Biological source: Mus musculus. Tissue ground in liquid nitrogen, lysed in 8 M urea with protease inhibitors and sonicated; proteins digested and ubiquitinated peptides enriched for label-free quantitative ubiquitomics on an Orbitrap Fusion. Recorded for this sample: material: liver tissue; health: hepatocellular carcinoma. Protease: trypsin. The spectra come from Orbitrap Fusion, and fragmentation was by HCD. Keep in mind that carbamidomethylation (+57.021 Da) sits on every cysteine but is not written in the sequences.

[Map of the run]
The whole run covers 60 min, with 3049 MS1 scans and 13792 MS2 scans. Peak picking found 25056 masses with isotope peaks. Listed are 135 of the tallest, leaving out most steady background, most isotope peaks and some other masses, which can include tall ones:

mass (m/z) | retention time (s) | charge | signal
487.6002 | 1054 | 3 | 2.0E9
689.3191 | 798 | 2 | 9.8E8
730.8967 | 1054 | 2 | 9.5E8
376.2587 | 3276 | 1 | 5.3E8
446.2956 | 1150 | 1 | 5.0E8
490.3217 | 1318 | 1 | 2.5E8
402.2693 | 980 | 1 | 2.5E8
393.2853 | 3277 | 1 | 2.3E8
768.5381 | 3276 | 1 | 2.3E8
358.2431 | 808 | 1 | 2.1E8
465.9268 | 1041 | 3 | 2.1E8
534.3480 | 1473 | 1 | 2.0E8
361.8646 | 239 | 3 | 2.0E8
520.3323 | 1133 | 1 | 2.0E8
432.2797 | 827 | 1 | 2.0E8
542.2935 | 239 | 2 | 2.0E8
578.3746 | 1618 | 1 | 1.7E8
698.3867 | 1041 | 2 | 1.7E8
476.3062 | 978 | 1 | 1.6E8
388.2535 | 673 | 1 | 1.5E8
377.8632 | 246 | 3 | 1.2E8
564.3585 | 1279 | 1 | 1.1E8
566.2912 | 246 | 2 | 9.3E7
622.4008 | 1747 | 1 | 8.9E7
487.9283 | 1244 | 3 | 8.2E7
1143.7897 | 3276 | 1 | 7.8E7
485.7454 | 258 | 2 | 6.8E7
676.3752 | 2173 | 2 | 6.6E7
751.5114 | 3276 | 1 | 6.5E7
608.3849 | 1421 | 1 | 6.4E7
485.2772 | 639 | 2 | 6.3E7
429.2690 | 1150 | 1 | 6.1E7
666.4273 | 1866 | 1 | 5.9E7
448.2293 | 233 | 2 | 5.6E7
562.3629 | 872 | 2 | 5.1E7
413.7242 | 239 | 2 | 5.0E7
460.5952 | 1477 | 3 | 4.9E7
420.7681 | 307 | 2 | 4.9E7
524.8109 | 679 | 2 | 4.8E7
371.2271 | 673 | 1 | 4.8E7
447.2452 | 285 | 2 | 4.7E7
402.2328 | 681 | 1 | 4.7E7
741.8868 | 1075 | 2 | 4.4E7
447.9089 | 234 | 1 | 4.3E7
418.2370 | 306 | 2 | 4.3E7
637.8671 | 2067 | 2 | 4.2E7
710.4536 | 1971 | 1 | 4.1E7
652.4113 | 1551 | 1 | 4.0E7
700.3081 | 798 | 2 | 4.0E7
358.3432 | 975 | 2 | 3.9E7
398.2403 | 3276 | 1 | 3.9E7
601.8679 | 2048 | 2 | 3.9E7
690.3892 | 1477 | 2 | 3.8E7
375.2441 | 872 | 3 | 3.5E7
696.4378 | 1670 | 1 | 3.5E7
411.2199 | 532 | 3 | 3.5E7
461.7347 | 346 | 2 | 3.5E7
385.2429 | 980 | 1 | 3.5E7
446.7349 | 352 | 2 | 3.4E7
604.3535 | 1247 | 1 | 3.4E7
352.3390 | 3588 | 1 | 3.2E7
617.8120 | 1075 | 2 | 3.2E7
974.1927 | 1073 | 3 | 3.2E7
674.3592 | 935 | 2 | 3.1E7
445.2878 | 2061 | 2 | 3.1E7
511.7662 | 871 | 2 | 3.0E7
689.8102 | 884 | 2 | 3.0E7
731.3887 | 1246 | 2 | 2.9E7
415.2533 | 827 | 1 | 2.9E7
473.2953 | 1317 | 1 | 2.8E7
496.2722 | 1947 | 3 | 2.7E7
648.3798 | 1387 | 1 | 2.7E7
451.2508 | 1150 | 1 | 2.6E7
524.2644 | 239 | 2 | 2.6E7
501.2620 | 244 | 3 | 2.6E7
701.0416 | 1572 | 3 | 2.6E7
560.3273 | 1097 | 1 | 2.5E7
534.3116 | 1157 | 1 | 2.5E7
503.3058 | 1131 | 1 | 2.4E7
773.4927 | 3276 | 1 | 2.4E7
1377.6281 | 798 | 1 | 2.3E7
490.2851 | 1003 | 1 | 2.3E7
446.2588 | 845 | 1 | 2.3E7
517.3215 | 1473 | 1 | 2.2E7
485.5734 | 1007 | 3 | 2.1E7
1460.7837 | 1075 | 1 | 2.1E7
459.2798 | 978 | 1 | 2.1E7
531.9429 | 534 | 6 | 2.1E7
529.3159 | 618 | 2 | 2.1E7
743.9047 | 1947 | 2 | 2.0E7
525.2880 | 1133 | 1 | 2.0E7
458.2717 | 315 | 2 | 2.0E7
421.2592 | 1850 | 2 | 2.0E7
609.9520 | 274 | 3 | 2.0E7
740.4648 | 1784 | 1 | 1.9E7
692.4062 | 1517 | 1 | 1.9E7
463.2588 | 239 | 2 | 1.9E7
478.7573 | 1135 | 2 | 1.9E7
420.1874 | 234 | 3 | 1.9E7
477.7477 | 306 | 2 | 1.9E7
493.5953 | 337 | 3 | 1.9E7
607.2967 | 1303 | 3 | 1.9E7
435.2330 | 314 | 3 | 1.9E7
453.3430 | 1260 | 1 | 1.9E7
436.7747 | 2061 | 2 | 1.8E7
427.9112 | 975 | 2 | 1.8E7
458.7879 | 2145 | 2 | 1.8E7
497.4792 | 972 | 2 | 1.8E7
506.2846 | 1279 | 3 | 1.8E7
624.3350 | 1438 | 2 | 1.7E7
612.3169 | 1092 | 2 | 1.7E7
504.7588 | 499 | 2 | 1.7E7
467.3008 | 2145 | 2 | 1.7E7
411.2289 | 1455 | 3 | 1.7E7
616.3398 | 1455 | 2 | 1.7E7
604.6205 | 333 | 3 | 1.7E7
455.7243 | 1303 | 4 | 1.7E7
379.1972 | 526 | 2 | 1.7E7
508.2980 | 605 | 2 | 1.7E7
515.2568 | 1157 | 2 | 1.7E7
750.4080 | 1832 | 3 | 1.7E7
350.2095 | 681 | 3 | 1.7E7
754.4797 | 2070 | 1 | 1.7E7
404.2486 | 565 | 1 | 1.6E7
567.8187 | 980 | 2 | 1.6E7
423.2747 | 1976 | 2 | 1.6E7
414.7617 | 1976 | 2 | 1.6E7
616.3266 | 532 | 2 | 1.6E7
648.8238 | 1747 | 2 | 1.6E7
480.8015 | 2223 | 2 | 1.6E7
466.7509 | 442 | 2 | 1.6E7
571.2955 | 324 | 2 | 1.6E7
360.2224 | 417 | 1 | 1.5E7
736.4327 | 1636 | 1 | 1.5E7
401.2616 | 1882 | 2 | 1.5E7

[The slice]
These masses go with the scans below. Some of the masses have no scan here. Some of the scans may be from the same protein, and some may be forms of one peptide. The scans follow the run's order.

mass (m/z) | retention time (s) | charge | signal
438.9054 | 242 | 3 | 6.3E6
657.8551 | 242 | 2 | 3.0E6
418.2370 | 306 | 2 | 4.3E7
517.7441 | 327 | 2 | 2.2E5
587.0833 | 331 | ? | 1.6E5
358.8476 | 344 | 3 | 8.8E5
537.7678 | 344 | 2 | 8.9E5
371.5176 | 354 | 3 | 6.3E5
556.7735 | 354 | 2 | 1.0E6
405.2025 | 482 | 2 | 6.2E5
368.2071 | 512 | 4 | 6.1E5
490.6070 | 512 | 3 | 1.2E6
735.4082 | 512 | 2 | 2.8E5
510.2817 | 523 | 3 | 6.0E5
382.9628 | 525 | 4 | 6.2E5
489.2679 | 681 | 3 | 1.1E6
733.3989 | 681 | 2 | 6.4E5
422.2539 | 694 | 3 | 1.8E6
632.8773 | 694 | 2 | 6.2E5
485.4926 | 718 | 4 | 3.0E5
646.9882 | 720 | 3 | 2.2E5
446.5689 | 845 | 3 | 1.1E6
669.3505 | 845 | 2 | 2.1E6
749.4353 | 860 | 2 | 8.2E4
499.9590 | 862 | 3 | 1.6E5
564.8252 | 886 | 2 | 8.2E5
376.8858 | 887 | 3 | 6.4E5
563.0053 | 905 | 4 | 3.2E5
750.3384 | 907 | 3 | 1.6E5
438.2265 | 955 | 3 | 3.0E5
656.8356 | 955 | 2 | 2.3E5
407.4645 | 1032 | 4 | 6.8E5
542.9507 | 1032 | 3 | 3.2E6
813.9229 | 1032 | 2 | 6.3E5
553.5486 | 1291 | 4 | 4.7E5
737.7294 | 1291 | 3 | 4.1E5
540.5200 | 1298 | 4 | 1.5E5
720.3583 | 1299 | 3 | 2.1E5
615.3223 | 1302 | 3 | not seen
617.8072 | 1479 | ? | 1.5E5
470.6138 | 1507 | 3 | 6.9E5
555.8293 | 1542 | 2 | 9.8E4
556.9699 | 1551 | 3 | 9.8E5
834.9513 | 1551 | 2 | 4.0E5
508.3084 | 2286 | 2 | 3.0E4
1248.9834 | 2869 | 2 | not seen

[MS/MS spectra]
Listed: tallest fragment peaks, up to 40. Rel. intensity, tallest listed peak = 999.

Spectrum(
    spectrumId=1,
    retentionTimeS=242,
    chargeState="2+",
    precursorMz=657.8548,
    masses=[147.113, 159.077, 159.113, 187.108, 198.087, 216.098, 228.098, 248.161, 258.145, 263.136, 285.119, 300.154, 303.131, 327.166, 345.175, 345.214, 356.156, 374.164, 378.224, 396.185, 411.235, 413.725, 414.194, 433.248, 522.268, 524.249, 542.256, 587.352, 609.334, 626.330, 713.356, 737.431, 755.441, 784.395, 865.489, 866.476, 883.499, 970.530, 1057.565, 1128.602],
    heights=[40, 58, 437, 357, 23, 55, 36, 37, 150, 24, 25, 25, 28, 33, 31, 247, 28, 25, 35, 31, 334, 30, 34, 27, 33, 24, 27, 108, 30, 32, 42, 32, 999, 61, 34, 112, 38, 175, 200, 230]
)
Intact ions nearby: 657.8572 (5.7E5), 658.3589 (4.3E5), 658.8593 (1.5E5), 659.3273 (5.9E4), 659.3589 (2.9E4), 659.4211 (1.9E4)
Leading candidate: SVASSQPAK(+114.04)PTK
P(correct): 99%
Could also be: n/a
Source protein: Tight junction protein 1 (Tjp1, P39447)
Fragment annotation: y1 = 147.113, y2 = 248.161, y3 = 345.214, y4 = 587.352, y6 = 755.441, y6++ = 378.224, y7 = 883.499, y8 = 970.530, y9 = 1057.565, y10 = 1128.602, b2 = 187.108, b3 = 258.145, b4 = 345.175, y6-H2O = 737.431, y7-H2O = 865.489, y7-NH3 = 866.476, y7-H2O++ = 433.248, b4-H2O = 327.166, b5-H2O = 414.194, b6-H2O = 542.256, a2 = 159.113, internal AS = 159.077, internal SQ-H2O = 198.087, internal SQ = 216.098, internal SSQ-H2O = 285.119, internal SSQ = 303.131, internal ASSQ = 374.164, internal PAK(+114.04) = 411.235, internal PAK(+114.04)PT = 609.334

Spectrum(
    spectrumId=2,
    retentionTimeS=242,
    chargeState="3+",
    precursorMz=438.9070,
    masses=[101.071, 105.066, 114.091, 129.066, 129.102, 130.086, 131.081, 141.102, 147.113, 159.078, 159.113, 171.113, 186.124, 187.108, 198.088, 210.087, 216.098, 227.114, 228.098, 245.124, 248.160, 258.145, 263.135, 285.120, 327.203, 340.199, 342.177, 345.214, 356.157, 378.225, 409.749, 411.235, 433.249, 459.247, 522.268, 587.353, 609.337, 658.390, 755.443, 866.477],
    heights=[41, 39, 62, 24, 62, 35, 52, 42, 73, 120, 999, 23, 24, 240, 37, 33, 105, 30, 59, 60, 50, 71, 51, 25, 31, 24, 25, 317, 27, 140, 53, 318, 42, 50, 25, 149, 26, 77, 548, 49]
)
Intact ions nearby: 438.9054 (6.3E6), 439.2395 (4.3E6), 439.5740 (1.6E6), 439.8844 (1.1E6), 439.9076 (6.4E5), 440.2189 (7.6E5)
The same neutral mass as scan 1, in a different charge state and at about the same time. Shared peaks include scan 1's b2, b3, y1, y2, y3, y4, y6 and y6++.
Leading candidate: SVASSQPAK(+114.04)PTK
P(correct): 99%
Could also be: n/a
Source protein: Tight junction protein 1 (Tjp1, P39447)
Fragment annotation: y1 = 147.113, y2 = 248.160, y3 = 345.214, y4 = 587.353, y5 = 658.390, y6 = 755.443, y6++ = 378.225, b2 = 187.108, b3 = 258.145, y1-H2O = 129.102, y1-NH3 = 130.086, y3-H2O = 327.203, y7-NH3 = 866.477, y7-H2O++ = 433.249, a2 = 159.113, internal AS-CO = 131.081, internal AS = 159.078, internal VA = 171.113, internal SQ-H2O = 198.088, internal SQ = 216.098, internal K(+114.04)P = 340.199, internal PAK(+114.04) = 411.235, internal PAK(+114.04)PT = 609.337, Q immonium = 101.071

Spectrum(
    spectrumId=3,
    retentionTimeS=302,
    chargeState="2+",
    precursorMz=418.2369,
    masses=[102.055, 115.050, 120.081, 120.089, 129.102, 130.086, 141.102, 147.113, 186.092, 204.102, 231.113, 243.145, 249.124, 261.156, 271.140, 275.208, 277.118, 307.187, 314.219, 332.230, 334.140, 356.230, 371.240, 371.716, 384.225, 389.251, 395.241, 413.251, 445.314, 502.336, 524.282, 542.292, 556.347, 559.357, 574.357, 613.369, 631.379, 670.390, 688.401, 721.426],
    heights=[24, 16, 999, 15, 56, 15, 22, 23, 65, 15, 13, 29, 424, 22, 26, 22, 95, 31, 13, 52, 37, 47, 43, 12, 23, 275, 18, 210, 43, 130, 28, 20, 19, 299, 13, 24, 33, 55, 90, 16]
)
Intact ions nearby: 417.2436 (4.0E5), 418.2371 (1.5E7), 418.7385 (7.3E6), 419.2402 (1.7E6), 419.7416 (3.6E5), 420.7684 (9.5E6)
Leading candidate: FEKNGIK
P(correct): 75%
Could also be: none of these 25%
Source protein: Uricase (Uox, P25688), if the peptide is right
Fragment annotation: y1 = 147.113, y5 = 559.357, y6 = 688.401, b2 = 277.118, y1-H2O = 129.102, y1-NH3 = 130.086, y4-H2O = 413.251, y6-H2O = 670.390, a2 = 249.124, internal KN = 243.145, E immonium = 102.055, F immonium = 120.081

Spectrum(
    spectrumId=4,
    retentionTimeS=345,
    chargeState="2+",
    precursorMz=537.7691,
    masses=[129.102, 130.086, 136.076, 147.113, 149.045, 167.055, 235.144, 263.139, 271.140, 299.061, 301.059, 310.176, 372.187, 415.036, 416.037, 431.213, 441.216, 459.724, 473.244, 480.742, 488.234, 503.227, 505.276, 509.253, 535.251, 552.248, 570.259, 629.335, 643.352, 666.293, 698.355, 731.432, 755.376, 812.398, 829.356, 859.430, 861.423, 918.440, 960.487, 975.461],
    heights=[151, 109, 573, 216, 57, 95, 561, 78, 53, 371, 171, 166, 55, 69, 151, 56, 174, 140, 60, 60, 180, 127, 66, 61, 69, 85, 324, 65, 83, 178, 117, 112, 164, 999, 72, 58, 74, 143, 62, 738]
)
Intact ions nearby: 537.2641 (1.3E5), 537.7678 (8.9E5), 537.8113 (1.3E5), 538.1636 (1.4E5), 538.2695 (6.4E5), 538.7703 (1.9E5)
Leading candidate: VYK(+114.04)EMYK
P(correct): 99%
Could also be: n/a
Source protein: Annexin A2 (Anxa2, P07356)
Fragment annotation: y1 = 147.113, y2 = 310.176, y3 = 441.216, y4 = 570.259, y5 = 812.398, y6 = 975.461, y6++ = 488.234, b2 = 263.139, b3 = 505.276, y1-H2O = 129.102, y1-NH3 = 130.086, y4-H2O = 552.248, a2 = 235.144, internal K(+114.04)E = 372.187, internal K(+114.04)EM = 503.227, internal YK(+114.04)E = 535.251, internal YK(+114.04)EM = 666.293, Y immonium = 136.076

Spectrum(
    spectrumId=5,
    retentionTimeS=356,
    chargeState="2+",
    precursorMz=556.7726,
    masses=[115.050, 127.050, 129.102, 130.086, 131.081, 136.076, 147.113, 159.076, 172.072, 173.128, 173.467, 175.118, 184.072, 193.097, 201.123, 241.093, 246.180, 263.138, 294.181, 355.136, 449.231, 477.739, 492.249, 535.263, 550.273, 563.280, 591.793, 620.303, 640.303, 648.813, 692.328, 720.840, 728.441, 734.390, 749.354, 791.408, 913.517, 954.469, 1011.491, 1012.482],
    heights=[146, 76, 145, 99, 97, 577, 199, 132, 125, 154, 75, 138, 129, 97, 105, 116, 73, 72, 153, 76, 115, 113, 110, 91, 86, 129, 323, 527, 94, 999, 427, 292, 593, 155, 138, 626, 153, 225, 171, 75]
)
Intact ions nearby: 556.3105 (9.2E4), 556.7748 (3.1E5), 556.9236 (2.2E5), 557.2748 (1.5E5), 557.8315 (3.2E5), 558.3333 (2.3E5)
Leading candidate: TGYGK(+114.04)DMVK
P(correct): 99%
Could also be: n/a
Source protein: Uricase (Uox, P25688)
Fragment annotation: y1 = 147.113, y2 = 246.180, y4 = 492.249, y5 = 734.390, y6 = 791.408, y7 = 954.469, y7++ = 477.739, y8 = 1011.491, b2 = 159.076, y1-H2O = 129.102, y1-NH3 = 130.086, a2 = 131.081, Y immonium = 136.076

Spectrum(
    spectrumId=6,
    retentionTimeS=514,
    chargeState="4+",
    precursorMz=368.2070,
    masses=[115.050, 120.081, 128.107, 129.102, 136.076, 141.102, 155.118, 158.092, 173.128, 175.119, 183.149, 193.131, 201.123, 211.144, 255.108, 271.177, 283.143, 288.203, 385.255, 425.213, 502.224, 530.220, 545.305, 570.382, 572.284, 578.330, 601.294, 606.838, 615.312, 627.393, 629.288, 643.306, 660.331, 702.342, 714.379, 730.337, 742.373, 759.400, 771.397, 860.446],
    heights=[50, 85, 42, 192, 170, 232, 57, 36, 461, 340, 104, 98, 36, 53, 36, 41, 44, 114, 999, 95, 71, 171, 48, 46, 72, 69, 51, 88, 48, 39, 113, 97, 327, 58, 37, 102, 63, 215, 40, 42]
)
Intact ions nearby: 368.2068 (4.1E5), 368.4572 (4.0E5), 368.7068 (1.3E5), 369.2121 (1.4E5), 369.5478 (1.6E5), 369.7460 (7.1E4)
Leading candidate: TVDREELK(+114.04)PIR
P(correct): 99%
Could also be: n/a
Source protein: Carnitine O-palmitoyltransferase 1, liver isoform (Cpt1a, P97742)
Fragment annotation: y1 = 175.119, y2 = 288.203, y3 = 385.255, y3++ = 193.131, y4 = 627.393, b2 = 201.123, b5 = 601.294, b6 = 730.337, y1-NH3 = 158.092, y2-NH3 = 271.177, a2 = 173.128, a6 = 702.342, internal PI-CO = 183.149, internal PI = 211.144, internal DREE = 530.220

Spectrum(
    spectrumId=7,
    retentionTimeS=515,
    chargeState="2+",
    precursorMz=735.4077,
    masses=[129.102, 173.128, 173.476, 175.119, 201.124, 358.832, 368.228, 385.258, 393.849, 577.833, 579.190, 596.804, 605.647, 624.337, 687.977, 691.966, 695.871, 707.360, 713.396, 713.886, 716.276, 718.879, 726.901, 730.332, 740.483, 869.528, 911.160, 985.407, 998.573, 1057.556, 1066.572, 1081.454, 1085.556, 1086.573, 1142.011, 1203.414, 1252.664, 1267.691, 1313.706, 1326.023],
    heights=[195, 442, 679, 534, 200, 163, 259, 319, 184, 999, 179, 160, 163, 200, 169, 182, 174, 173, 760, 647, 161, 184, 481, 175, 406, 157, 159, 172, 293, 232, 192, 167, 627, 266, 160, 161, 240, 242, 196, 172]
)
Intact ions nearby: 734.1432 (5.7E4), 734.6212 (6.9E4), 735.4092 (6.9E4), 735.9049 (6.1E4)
Same neutral mass as scan 6, in a different charge state and at about the same time. The peaks in common include scan 6's b2, b6, y1 and y3.
Leading candidate: TVDREELK(+114.04)PIR
P(correct): 99%
Could also be: n/a
Source protein: Carnitine O-palmitoyltransferase 1, liver isoform (Cpt1a, P97742)
Fragment annotation: y1 = 175.119, y3 = 385.258, y5 = 740.483, y6 = 869.528, y7 = 998.573, y8++ = 577.833, b2 = 201.124, b6 = 730.332, b8 = 1085.556, y3-NH3 = 368.228, y9-NH3 = 1252.664, a2 = 173.128, precursor-NH3++ = 726.901

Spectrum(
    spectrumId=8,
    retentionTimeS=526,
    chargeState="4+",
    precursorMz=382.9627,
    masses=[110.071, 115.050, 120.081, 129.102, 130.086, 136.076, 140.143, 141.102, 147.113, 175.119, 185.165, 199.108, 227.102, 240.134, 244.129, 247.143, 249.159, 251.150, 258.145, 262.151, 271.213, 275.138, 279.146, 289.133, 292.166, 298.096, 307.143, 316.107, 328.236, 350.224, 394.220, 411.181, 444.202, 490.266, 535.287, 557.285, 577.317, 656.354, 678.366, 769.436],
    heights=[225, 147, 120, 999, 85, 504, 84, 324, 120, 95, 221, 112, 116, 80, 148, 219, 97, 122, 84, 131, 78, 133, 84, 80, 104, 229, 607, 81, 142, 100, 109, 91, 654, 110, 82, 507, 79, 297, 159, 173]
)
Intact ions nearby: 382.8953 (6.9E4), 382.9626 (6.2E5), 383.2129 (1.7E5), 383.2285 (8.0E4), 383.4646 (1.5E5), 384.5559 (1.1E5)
Leading candidate: KYPEK(+114.04)LVIHCK
P(correct): 95%
Could also be: n/a
Source protein: Myotubularin-related protein 12 (Mtmr12, Q80TA6)
Fragment annotation: y1 = 147.113, y2 = 307.143, y3 = 444.202, y4 = 557.285, y4++ = 279.146, y5 = 656.354, y6 = 769.436, b2 = 292.166, y1-H2O = 129.102, y1-NH3 = 130.086, y2-H2O = 289.133, b2-NH3 = 275.138, internal PE-CO = 199.108, internal PE = 227.102, internal IH = 251.150, internal HC = 298.096, internal IHC = 411.181, H immonium = 110.071, Y immonium = 136.076

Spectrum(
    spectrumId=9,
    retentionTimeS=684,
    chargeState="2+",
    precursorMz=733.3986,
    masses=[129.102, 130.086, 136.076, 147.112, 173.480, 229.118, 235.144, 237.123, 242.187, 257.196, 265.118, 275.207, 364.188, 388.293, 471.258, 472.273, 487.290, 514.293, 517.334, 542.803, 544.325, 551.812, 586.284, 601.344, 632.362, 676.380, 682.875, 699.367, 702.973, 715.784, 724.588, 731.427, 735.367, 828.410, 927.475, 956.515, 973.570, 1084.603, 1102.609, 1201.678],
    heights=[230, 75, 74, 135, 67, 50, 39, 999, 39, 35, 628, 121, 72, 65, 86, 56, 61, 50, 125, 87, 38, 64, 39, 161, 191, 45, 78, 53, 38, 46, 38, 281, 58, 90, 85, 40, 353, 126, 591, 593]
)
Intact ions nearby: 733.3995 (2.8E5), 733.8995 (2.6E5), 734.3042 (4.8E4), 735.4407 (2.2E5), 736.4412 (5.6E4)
Leading candidate: TYVEK(+114.04)VDELKK
P(correct): 99%
Could also be: n/a
Source protein: Acyl-CoA-binding protein (Dbi, P31786)
Fragment annotation: y1 = 147.112, y2 = 275.207, y3 = 388.293, y4 = 517.334, y5 = 632.362, y6 = 731.427, y7 = 973.570, y7++ = 487.290, y8 = 1102.609, y8++ = 551.812, y9 = 1201.678, y9++ = 601.344, y10++ = 682.875, b2 = 265.118, b3 = 364.188, b5 = 735.367, y1-H2O = 129.102, y1-NH3 = 130.086, y2-H2O = 257.196, y8-H2O = 1084.603, y8-H2O++ = 542.803, a2 = 237.123, internal VE = 229.118, internal LK = 242.187, internal VEK(+114.04) = 471.258, internal EK(+114.04)VD = 586.284, Y immonium = 136.076

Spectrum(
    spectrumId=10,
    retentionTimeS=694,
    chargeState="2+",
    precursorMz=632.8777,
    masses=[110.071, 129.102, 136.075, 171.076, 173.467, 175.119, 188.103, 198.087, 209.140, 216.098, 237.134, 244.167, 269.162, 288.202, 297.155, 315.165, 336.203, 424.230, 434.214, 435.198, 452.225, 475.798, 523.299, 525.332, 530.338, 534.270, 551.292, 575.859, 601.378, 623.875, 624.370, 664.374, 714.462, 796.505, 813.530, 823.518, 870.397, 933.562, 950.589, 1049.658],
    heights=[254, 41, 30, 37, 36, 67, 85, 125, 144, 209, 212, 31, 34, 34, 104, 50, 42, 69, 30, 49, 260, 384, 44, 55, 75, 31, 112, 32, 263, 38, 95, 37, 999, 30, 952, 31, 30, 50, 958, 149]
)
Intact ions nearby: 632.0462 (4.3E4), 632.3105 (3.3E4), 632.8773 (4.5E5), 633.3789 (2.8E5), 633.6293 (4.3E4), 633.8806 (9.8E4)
Leading candidate: NTVHVLAK(+114.04)LR
P(correct): 99%
Could also be: n/a
Source protein: Uricase (Uox, P25688)
Fragment annotation: y1 = 175.119, y2 = 288.202, y3 = 530.338, y4 = 601.378, y5 = 714.462, y6 = 813.530, y7 = 950.589, y7++ = 475.798, y8 = 1049.658, y8++ = 525.332, y9++ = 575.859, b2 = 216.098, b3 = 315.165, b4 = 452.225, b5 = 551.292, b6 = 664.374, y6-NH3 = 796.505, y7-NH3 = 933.562, b2-H2O = 198.087, b3-H2O = 297.155, b4-H2O = 434.214, b4-NH3 = 435.198, b5-NH3 = 534.270, a2 = 188.103, a4 = 424.230, a5 = 523.299, precursor-H2O++ = 623.875, precursor-NH3++ = 624.370, internal VH-CO = 209.140, internal VH = 237.134, internal VHV = 336.203, H immonium = 110.071

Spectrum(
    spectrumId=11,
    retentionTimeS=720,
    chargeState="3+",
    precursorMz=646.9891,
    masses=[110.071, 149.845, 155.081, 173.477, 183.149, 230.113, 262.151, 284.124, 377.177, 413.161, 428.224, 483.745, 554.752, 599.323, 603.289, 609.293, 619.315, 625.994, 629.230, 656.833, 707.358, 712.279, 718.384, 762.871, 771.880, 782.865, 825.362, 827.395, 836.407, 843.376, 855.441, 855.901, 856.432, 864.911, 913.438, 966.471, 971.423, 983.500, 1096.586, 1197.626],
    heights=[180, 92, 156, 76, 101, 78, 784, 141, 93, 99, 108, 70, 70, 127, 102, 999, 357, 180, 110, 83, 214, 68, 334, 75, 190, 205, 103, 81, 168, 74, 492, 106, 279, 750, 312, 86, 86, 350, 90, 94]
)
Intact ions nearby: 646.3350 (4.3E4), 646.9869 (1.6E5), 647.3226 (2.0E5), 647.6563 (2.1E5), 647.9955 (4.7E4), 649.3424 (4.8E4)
Leading candidate: IPGEETDTIQHVK(+114.04)DSR
P(correct): 99%
Could also be: n/a
Source protein: Carnitine O-palmitoyltransferase 1, liver isoform (Cpt1a, P97742)
Fragment annotation: y2 = 262.151, y3 = 377.177, y4 = 619.315, y5 = 718.384, y6 = 855.441, y6++ = 428.224, y7 = 983.500, y8 = 1096.586, y9 = 1197.626, y9++ = 599.323, y10++ = 656.833, y11++ = 707.358, y12++ = 771.880, y13++ = 836.407, y14++ = 864.911, y15++ = 913.438, b8 = 843.376, y7-NH3 = 966.471, y7-NH3++ = 483.745, y12-H2O++ = 762.871, y13-H2O++ = 827.395, y14-H2O++ = 855.901, b6-H2O = 609.293, b8-H2O = 825.362, a2 = 183.149, internal PG = 155.081, internal PGE = 284.124, H immonium = 110.071

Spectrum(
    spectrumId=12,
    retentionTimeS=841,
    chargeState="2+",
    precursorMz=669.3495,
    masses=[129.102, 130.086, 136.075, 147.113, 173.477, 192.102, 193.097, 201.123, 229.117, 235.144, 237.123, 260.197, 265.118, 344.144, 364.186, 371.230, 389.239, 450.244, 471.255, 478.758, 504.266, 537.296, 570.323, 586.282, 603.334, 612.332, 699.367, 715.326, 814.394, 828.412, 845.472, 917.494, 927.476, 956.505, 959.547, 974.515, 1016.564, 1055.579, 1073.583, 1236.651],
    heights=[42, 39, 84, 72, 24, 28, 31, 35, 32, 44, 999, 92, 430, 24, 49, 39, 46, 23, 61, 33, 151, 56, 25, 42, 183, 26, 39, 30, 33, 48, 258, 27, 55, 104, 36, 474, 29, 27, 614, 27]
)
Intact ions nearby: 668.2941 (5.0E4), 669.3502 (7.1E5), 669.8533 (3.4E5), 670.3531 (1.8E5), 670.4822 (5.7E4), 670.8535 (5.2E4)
Compared with scan 9, the neutral mass is about 128.10 Da lighter. The peaks in common include that scan's b2, b3 and y1. Moved by the same mass: scan 9's y3 to 260.197 (y2 here), y4 to 389.239 (y3 here), y5 to 504.266 (y4 here), y6 to 603.334 (y5 here), y7 to 845.472 (y6 here).
Leading candidate: TYVEK(+114.04)VDELK
P(correct): 99%
Could also be: n/a
Source protein: Acyl-CoA-binding protein (Dbi, P31786)
Fragment annotation: y1 = 147.113, y2 = 260.197, y3 = 389.239, y4 = 504.266, y5 = 603.334, y6 = 845.472, y7 = 974.515, y8 = 1073.583, y8++ = 537.296, y9 = 1236.651, b2 = 265.118, b3 = 364.186, y1-H2O = 129.102, y1-NH3 = 130.086, y3-H2O = 371.230, y7-H2O = 956.505, y7-H2O++ = 478.758, y8-H2O = 1055.579, a2 = 237.123, internal VE-CO = 201.123, internal VE = 229.117, internal VDE = 344.144, internal VEK(+114.04) = 471.255, internal VEK(+114.04)V = 570.323, internal EK(+114.04)VD = 586.282, Y immonium = 136.075

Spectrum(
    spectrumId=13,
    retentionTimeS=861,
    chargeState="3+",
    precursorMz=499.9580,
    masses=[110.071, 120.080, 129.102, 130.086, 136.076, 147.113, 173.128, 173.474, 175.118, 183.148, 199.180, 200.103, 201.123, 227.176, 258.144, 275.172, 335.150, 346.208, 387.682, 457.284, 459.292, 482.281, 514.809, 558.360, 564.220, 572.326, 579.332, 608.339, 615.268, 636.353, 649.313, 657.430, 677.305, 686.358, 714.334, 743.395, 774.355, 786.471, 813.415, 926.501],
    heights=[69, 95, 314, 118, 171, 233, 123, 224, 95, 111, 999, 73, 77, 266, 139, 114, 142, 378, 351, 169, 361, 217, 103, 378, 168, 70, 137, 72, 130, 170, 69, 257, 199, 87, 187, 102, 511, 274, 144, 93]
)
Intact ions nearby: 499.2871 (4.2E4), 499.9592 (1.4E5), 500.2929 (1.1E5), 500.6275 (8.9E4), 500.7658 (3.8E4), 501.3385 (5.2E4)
Leading candidate: IIAGDK(+114.04)EVVIAQK
P(correct): 99%
Could also be: n/a
Source protein: Protein transport protein Sec31A (Sec31a, Q3UPL0)
Fragment annotation: y1 = 147.113, y2 = 275.172, y3 = 346.208, y4 = 459.292, y5 = 558.360, y6 = 657.430, y7 = 786.471, y8++ = 514.809, y9++ = 572.326, y11++ = 636.353, b2 = 227.176, y1-H2O = 129.102, y1-NH3 = 130.086, y2-NH3 = 258.144, a2 = 199.180, internal AQ = 200.103

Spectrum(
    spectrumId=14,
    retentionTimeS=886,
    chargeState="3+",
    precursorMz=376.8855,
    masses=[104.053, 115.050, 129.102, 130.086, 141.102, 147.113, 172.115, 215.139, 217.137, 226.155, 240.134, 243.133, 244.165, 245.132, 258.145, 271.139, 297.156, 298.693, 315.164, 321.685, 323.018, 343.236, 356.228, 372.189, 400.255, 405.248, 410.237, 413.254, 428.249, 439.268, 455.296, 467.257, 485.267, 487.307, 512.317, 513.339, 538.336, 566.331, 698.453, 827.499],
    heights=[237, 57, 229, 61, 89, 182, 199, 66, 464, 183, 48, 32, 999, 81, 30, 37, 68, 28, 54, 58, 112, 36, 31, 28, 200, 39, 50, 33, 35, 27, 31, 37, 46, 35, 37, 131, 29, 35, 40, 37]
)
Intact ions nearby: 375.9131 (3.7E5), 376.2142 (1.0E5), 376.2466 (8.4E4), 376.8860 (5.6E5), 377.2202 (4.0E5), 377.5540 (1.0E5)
Leading candidate: MLEK(+114.04)LGVPK
P(correct): 99%
Could also be: n/a
Source protein: Allograft inflammatory factor 1 (Aif1, O70200)
Fragment annotation: y1 = 147.113, y2 = 244.165, y3 = 343.236, y4 = 400.255, y5 = 513.339, b2 = 245.132, y1-H2O = 129.102, y1-NH3 = 130.086, y2-H2O = 226.155, a2 = 217.137, internal LE-CO = 215.139, internal LE = 243.133, internal K(+114.04)L = 356.228, internal EK(+114.04) = 372.189, internal K(+114.04)LGV = 512.317, M immonium = 104.053

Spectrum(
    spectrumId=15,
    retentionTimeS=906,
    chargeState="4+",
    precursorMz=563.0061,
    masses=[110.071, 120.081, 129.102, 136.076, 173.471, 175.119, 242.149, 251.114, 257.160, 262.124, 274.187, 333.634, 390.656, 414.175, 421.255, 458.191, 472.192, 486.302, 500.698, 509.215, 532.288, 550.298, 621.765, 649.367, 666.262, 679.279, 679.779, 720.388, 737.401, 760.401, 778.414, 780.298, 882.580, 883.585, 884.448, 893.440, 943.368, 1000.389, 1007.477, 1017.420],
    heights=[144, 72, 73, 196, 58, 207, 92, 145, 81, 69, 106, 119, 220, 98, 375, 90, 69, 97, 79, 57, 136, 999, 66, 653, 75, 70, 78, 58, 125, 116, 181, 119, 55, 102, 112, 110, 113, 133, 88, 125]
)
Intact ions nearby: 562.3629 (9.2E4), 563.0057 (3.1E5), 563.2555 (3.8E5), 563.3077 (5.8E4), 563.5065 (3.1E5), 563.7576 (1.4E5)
Leading candidate: (+42.01)-AHYHDNYGK(+114.04)NDEVEFVR
P(correct): 99%
Could also be: n/a
Source protein: Uricase (Uox, P25688)
Fragment annotation: y1 = 175.119, y2 = 274.187, y3 = 421.255, y4 = 550.298, y5 = 649.367, y6 = 778.414, y7 = 893.440, y8 = 1007.477, b2 = 251.114, b3 = 414.175, b5 = 666.262, b5++ = 333.634, b6 = 780.298, b6++ = 390.656, b7 = 943.368, b7++ = 472.192, b8 = 1000.389, b8++ = 500.698, b9++ = 621.765, y2-NH3 = 257.160, y4-H2O = 532.288, y6-H2O = 760.401, H immonium = 110.071, F immonium = 120.081, Y immonium = 136.076

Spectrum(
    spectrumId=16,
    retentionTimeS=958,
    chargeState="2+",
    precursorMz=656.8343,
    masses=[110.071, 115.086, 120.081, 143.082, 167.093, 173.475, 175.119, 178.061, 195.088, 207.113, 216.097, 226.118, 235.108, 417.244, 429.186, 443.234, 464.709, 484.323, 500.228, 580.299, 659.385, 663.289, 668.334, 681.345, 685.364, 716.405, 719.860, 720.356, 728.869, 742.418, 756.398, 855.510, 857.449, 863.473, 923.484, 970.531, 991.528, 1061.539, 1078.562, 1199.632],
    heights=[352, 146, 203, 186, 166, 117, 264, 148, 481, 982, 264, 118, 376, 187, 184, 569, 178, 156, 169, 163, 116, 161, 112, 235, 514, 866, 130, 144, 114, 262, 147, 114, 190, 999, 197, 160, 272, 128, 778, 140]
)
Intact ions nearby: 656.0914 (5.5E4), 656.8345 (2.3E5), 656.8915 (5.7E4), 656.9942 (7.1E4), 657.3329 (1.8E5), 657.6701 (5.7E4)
Leading candidate: SFSQFGK(+114.04)LER
P(correct): 99%
Could also be: n/a
Source protein: Heterogeneous nuclear ribonucleoprotein Q (Syncrip, Q7TMK9)
Fragment annotation: y1 = 175.119, y3 = 417.244, y4 = 659.385, y5 = 716.405, y6 = 863.473, y7 = 991.528, y8 = 1078.562, b2 = 235.108, y8-NH3 = 1061.539, a2 = 207.113, internal SQ = 216.097, F immonium = 120.081

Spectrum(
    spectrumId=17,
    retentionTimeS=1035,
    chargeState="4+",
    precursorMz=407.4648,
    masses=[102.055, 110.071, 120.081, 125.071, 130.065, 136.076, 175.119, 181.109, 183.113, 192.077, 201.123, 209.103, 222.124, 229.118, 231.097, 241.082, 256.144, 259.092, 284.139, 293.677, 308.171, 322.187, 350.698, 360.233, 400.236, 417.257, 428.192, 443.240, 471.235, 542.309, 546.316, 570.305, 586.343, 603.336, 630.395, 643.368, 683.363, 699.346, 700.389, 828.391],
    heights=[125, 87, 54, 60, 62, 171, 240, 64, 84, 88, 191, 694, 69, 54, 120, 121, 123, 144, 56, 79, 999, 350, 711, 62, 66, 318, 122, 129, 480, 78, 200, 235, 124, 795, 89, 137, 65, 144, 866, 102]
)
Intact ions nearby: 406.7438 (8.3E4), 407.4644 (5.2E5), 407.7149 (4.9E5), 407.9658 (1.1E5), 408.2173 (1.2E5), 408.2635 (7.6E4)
Leading candidate: AHVYVEEVPWK(+114.04)R
P(correct): 99%
Could also be: n/a
Source protein: Uricase (Uox, P25688)
Fragment annotation: y1 = 175.119, y2 = 417.257, y3 = 603.336, y4 = 700.389, y4++ = 350.698, y5++ = 400.236, b2 = 209.103, b3 = 308.171, b4 = 471.235, b5 = 570.305, b6 = 699.346, b7 = 828.391, y4-NH3 = 683.363, a2 = 181.109, a4 = 443.240, a5 = 542.309, internal VE-CO = 201.123, internal VE = 229.118, internal EE-CO = 231.097, internal EE-H2O = 241.082, internal PW-CO = 256.144, internal EE = 259.092, internal PW = 284.139, E immonium = 102.055, H immonium = 110.071, Y immonium = 136.076

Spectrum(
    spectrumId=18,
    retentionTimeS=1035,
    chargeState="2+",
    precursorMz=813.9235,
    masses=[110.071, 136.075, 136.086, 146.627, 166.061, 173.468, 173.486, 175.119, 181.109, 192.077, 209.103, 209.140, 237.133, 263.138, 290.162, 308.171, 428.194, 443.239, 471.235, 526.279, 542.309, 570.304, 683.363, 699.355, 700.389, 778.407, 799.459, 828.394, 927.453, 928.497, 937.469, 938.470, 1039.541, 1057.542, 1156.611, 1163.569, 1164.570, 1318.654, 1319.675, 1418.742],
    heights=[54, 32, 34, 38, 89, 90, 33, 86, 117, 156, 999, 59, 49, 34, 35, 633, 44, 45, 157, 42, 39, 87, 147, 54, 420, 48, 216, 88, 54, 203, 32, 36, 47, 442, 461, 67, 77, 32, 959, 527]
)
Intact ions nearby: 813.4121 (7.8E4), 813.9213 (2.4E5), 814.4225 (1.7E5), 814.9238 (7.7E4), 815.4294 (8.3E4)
The same neutral mass as scan 17, at another charge and at about the same time. The peaks in common include that scan's b2, b3, b4, b5, b7, y1 and y4.
Leading candidate: AHVYVEEVPWK(+114.04)R
P(correct): 99%
Could also be: n/a
Source protein: Uricase (Uox, P25688)
Fragment annotation: y1 = 175.119, y4 = 700.389, y5 = 799.459, y6 = 928.497, y7 = 1057.542, y8 = 1156.611, y9 = 1319.675, y10 = 1418.742, y11++ = 778.407, b2 = 209.103, b3 = 308.171, b4 = 471.235, b5 = 570.304, b7 = 828.394, b8 = 927.453, y4-NH3 = 683.363, y7-H2O = 1039.541, b3-H2O = 290.162, a2 = 181.109, a4 = 443.239, a5 = 542.309, internal HV-CO = 209.140, internal HV = 237.133, internal VY = 263.138, internal PWK(+114.04) = 526.279, H immonium = 110.071, Y immonium = 136.075

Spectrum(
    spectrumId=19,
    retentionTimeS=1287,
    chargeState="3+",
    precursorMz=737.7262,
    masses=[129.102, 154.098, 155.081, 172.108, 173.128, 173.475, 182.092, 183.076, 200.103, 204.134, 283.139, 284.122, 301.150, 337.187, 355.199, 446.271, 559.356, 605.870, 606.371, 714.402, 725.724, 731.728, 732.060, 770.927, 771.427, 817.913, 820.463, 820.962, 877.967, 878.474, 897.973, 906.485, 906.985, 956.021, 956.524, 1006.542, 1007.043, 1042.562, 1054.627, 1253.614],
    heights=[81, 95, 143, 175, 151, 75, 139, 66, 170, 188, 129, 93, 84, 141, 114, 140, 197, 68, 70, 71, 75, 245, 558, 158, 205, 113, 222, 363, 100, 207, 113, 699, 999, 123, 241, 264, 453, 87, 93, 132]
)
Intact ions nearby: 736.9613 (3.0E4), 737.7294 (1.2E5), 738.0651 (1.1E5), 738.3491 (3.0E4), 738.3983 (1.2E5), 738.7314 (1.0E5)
Leading candidate: QATVGDVNTDRPGLLDLK(+114.04)GK
P(correct): 99%
Could also be: n/a
Source protein: Acyl-CoA-binding protein (Dbi, P31786)
Fragment annotation: y2 = 204.134, y3 = 446.271, y4 = 559.356, y9 = 1054.627, y10++ = 605.870, y13++ = 770.927, y14++ = 820.463, y15++ = 877.967, y16++ = 906.485, y17++ = 956.021, y18++ = 1006.542, b2 = 200.103, b3 = 301.150, y1-H2O = 129.102, y16-NH3++ = 897.973, b2-H2O = 182.092, b2-NH3 = 183.076, b3-H2O = 283.139, b3-NH3 = 284.122, b16-H2O++ = 817.913, a2 = 172.108, precursor-H2O+++ = 731.728, precursor-NH3+++ = 732.060, internal PG = 155.081, y10++ isotope = 606.371, y13++ isotope = 771.427, y14++ isotope = 820.962, y15++ isotope = 878.474, y16++ isotope = 906.985, y17++ isotope = 956.524, y18++ isotope = 1007.043

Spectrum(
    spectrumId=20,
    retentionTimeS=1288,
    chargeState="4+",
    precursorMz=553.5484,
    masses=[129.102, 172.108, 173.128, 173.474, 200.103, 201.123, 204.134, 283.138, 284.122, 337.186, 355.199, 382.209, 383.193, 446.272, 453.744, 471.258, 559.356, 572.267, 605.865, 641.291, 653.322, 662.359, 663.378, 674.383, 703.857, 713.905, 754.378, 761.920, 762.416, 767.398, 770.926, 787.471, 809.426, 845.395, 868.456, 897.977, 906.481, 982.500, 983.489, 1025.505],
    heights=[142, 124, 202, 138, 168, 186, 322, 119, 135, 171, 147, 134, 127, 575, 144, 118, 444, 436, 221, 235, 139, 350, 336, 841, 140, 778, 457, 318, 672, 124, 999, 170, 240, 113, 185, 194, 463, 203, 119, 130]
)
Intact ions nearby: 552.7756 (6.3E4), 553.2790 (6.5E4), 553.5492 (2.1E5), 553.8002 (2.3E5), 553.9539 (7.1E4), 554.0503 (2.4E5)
The same neutral mass as scan 19, at another charge and at about the same time. Recurring here: that scan's b2, y2, y3, y4, y10++, y13++ and y16++.
Leading candidate: QATVGDVNTDRPGLLDLK(+114.04)GK
P(correct): 99%
Could also be: n/a
Source protein: Acyl-CoA-binding protein (Dbi, P31786)
Fragment annotation: y2 = 204.134, y3 = 446.272, y4 = 559.356, y5 = 674.383, y6 = 787.471, y10++ = 605.865, y11++ = 663.378, y12++ = 713.905, y13++ = 770.926, y16++ = 906.481, b2 = 200.103, b6 = 572.267, y1-H2O = 129.102, y13-H2O++ = 761.920, y13-NH3++ = 762.416, y16-NH3++ = 897.977, b3-H2O = 283.138, b3-NH3 = 284.122, b4-H2O = 382.209, b4-NH3 = 383.193, b7-H2O = 653.322, b14-H2O++ = 703.857, a2 = 172.108, internal TV-CO = 173.128, internal TV = 201.123, internal DLK(+114.04) = 471.258

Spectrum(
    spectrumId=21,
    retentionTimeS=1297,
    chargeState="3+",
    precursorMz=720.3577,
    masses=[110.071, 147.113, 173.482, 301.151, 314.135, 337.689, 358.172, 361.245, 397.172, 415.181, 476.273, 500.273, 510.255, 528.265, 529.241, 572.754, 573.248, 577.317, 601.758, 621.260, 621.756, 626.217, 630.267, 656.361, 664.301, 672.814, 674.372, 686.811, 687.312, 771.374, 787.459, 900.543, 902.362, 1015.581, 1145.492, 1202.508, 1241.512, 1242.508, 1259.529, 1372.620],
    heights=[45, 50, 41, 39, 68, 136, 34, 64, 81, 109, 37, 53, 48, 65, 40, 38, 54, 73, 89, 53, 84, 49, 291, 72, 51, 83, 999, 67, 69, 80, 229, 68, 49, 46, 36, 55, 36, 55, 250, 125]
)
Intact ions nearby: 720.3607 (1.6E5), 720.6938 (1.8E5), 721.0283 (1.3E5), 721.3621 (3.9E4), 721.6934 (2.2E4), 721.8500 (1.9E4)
Leading candidate: K(+114.04)DYLHGDNSDIIPTDTIK
P(correct): 99%
Could also be: n/a
Source protein: Uricase (Uox, P25688)
Fragment annotation: y1 = 147.113, y3 = 361.245, y4 = 476.273, y5 = 577.317, y6 = 674.372, y6++ = 337.689, y7 = 787.459, y8 = 900.543, y9 = 1015.581, b2 = 358.172, b5 = 771.374, b8++ = 529.241, b9++ = 572.754, b10 = 1259.529, b10++ = 630.267, b11 = 1372.620, b11++ = 686.811, y6-H2O = 656.361, b10-H2O = 1241.512, b10-NH3 = 1242.508, b10-H2O++ = 621.260, b10-NH3++ = 621.756, internal PTD = 314.135, internal PTDT = 415.181, internal PTDTI = 528.265, H immonium = 110.071, b11++ isotope = 687.312

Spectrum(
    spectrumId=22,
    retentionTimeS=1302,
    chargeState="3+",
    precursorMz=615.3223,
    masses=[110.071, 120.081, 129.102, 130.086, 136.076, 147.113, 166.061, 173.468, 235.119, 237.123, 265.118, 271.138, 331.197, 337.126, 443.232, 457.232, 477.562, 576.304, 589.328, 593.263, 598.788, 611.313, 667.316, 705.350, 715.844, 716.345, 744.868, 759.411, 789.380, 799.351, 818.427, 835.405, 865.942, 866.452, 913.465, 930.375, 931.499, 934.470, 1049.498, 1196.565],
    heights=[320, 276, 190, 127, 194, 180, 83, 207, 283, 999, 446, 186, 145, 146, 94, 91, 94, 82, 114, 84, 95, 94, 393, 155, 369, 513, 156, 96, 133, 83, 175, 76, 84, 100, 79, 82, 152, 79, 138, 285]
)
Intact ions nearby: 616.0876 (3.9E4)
Leading candidate: IK(+114.04)GFDTHLLETGSPSK
P(correct): 99%
Could also be: n/a
Source protein: Prolactin receptor (Prlr, G3UVW6)
Fragment annotation: y1 = 147.113, y3 = 331.197, y6 = 576.304, y7 = 705.350, y8 = 818.427, y9 = 931.499, y14++ = 744.868, y15++ = 865.942, b7 = 913.465, b7++ = 457.232, y1-H2O = 129.102, y1-NH3 = 130.086, H immonium = 110.071, F immonium = 120.081

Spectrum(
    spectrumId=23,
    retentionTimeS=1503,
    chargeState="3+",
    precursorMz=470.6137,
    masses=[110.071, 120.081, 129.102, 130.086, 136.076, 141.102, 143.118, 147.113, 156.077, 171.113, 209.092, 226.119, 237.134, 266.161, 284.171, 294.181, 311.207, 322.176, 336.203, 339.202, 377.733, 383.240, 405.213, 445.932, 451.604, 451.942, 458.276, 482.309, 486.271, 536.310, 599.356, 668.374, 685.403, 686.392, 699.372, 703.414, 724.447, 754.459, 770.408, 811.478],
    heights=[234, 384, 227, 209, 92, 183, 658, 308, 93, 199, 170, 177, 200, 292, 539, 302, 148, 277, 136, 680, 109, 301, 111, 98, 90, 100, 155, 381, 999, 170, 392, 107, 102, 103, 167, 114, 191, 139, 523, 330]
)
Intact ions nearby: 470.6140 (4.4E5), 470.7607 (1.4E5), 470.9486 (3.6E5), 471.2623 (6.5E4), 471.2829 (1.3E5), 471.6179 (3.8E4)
Leading candidate: K(+114.04)RKNILGAPGNK
P(correct): 30%
Could also be: LEKGKFSM(+15.99)VLLK isolated at M+1 10%; KRK(+114.04)NILGAPGNK 10%; none of these 50%
Source protein: Dynein, axonemal, heavy chain 6 (Dnah6, E9Q0B6), if the peptide is right
Fragment annotation (best match): y1 = 147.113, y5 = 486.271, b5 = 754.459, b5++ = 377.733, y1-H2O = 129.102, y1-NH3 = 130.086

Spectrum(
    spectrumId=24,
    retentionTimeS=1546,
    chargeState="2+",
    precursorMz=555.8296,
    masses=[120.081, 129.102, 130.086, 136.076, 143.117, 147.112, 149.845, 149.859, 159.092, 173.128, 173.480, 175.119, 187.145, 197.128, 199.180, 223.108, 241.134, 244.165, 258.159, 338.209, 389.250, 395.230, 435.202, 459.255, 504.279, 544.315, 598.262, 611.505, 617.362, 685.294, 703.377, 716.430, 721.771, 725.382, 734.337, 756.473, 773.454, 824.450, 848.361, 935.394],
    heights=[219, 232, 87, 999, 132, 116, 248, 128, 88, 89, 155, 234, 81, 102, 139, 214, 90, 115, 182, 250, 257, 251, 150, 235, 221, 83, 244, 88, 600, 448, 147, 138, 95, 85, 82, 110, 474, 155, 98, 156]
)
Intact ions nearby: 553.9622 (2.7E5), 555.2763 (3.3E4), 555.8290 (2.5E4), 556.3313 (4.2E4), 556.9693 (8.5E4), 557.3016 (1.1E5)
Leading candidate: (-17.03)-QILGVIDK(+114.04)K
P(correct): 99%
Could also be: n/a
Source protein: Caprin-1 (Caprin1, Q60865)
Fragment annotation: y1 = 147.112, y2 = 389.250, y3 = 504.279, y4 = 617.362, y5 = 716.430, y6 = 773.454, b3 = 338.209, b4 = 395.230, y1-H2O = 129.102, y1-NH3 = 130.086, a2 = 197.128

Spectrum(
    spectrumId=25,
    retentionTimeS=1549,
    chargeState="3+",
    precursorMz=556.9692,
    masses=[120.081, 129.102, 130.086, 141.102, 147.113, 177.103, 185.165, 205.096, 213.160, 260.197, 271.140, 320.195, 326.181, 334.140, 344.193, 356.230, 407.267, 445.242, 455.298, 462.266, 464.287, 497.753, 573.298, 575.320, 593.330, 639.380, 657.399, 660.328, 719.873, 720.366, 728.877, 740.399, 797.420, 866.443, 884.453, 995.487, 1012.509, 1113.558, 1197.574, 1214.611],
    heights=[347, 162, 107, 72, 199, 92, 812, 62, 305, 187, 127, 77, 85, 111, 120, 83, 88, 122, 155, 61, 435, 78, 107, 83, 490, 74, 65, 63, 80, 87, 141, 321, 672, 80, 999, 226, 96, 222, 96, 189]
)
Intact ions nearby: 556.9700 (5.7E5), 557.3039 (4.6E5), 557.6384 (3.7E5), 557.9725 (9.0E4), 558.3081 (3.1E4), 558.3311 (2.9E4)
Leading candidate: VLK(+114.04)TTQSGFEGFLK
P(correct): 99%
Could also be: n/a
Source protein: Uricase (Uox, P25688)
Fragment annotation: y1 = 147.113, y2 = 260.197, y3 = 407.267, y4 = 464.287, y5 = 593.330, y6 = 740.399, y7 = 797.420, y8 = 884.453, y9 = 1012.509, y10 = 1113.558, y11 = 1214.611, y12++ = 728.877, b2 = 213.160, b3 = 455.298, b5 = 657.399, y1-H2O = 129.102, y1-NH3 = 130.086, y5-H2O = 575.320, y8-H2O = 866.443, y9-NH3 = 995.487, y9-H2O++ = 497.753, y11-NH3 = 1197.574, y12-H2O++ = 719.873, y12-NH3++ = 720.366, b5-H2O = 639.380, b5-H2O++ = 320.195, a2 = 185.165, internal GF-CO = 177.103, internal GF = 205.096, internal K(+114.04)T-H2O = 326.181, internal GFE = 334.140, internal K(+114.04)T = 344.193, internal LK(+114.04) = 356.230, internal K(+114.04)TT = 445.242, internal K(+114.04)TTQ = 573.298, F immonium = 120.081

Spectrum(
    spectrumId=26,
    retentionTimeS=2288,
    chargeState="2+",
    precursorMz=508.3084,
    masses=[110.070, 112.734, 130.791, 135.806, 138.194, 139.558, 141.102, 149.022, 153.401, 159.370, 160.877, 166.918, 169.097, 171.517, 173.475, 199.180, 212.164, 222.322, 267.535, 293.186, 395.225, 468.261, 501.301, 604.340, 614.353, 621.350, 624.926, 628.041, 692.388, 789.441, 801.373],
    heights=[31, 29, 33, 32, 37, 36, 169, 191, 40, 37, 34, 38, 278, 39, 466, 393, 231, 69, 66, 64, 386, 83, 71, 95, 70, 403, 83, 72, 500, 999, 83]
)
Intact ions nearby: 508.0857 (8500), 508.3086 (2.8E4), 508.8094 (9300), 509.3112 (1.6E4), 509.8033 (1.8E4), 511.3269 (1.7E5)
Leading candidate: IIPAIWFR
P(correct): 50%
Could also be: none of these 50%
Source protein: Endoplasmic reticulum-Golgi intermediate compartment protein 1 (Ergic1, Q9DC16), if the peptide is right
Fragment annotation: y4 = 621.350, y5 = 692.388, y6 = 789.441, y6++ = 395.225, a2 = 199.180, internal PA-CO = 141.102, internal PA = 169.097, internal PAIW = 468.261

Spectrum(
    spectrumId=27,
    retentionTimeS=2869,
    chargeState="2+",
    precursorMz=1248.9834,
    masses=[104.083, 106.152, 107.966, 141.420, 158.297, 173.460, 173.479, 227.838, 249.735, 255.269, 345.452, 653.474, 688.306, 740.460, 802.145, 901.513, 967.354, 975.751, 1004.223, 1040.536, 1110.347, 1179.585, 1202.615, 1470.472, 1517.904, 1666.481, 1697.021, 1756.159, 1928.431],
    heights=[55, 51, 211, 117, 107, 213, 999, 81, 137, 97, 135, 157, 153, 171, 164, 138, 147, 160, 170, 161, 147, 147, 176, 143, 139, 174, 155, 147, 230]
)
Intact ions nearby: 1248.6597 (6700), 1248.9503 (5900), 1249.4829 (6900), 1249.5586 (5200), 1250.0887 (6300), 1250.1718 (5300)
Leading candidate: not identified

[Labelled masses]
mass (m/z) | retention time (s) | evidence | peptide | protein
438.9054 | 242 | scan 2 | SVASSQPAK(+114.04)PTK | Tjp1
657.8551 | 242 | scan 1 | SVASSQPAK(+114.04)PTK | Tjp1
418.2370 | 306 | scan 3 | FEKNGIK (uncertain) | Uox, if the peptide is right
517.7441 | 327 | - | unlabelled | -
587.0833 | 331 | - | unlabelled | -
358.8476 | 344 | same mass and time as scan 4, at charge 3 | VYK(+114.04)EMYK | Anxa2
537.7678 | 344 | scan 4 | VYK(+114.04)EMYK | Anxa2
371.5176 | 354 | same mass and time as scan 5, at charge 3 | TGYGK(+114.04)DMVK | Uox
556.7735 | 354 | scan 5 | TGYGK(+114.04)DMVK | Uox
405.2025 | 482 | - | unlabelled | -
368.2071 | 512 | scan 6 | TVDREELK(+114.04)PIR | Cpt1a
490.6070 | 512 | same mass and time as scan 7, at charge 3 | TVDREELK(+114.04)PIR | Cpt1a
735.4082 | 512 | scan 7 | TVDREELK(+114.04)PIR | Cpt1a
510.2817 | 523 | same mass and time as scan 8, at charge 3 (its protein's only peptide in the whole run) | KYPEK(+114.04)LVIHCK | Mtmr12 (rests on one peptide)
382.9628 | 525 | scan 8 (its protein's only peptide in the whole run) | KYPEK(+114.04)LVIHCK | Mtmr12 (rests on one peptide)
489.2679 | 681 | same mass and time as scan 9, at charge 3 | TYVEK(+114.04)VDELKK | Dbi
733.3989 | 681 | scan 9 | TYVEK(+114.04)VDELKK | Dbi
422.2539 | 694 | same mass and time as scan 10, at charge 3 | NTVHVLAK(+114.04)LR | Uox
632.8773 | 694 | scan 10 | NTVHVLAK(+114.04)LR | Uox
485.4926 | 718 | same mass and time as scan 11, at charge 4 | IPGEETDTIQHVK(+114.04)DSR | Cpt1a
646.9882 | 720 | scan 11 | IPGEETDTIQHVK(+114.04)DSR | Cpt1a
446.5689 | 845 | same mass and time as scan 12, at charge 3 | TYVEK(+114.04)VDELK | Dbi
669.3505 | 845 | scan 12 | TYVEK(+114.04)VDELK | Dbi
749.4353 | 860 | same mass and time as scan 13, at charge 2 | IIAGDK(+114.04)EVVIAQK | Sec31a
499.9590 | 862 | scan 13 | IIAGDK(+114.04)EVVIAQK | Sec31a
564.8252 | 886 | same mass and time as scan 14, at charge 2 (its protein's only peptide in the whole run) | MLEK(+114.04)LGVPK | Aif1 (rests on one peptide)
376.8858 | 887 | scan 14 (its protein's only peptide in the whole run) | MLEK(+114.04)LGVPK | Aif1 (rests on one peptide)
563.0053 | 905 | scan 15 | (+42.01)-AHYHDNYGK(+114.04)NDEVEFVR | Uox
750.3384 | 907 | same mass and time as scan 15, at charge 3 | (+42.01)-AHYHDNYGK(+114.04)NDEVEFVR | Uox
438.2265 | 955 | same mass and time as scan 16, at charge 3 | SFSQFGK(+114.04)LER | Syncrip
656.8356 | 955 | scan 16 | SFSQFGK(+114.04)LER | Syncrip
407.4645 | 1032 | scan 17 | AHVYVEEVPWK(+114.04)R | Uox
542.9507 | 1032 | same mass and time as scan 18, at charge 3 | AHVYVEEVPWK(+114.04)R | Uox
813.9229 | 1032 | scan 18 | AHVYVEEVPWK(+114.04)R | Uox
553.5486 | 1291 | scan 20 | QATVGDVNTDRPGLLDLK(+114.04)GK | Dbi
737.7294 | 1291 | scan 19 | QATVGDVNTDRPGLLDLK(+114.04)GK | Dbi
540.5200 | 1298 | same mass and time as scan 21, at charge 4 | K(+114.04)DYLHGDNSDIIPTDTIK | Uox
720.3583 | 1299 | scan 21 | K(+114.04)DYLHGDNSDIIPTDTIK | Uox
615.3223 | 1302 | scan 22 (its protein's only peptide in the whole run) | IK(+114.04)GFDTHLLETGSPSK | Prlr (rests on one peptide)
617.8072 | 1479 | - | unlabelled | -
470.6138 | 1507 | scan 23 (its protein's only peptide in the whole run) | K(+114.04)RKNILGAPGNK (only a guess) | Dnah6, if the peptide is right (rests on one peptide)
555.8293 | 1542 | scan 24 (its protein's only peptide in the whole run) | (-17.03)-QILGVIDK(+114.04)K | Caprin1 (rests on one peptide)
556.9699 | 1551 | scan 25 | VLK(+114.04)TTQSGFEGFLK | Uox
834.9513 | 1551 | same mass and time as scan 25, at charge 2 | VLK(+114.04)TTQSGFEGFLK | Uox
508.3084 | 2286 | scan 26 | IIPAIWFR (uncertain) | Ergic1, if the peptide is right
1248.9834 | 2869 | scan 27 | unlabelled | -

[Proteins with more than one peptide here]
- Scans 5, 10, 15, 17, 18, 21 and 25: 6 peptides of Uricase (Uox, P25688). These scans cover residues 2-27, 55-82, 108-119 and 162-175 of its 303 residues. Scan 3 may belong here too.
- Scans 6, 7 and 11: 2 peptides of Carnitine O-palmitoyltransferase 1, liver isoform (Cpt1a, P97742). These scans cover residues 285-295 and 317-332 of its 773 residues.
- Scans 9, 12, 19 and 20: 3 peptides of Acyl-CoA-binding protein (Dbi, P31786). These scans cover residues 34-53 and 73-83 of its 87 residues.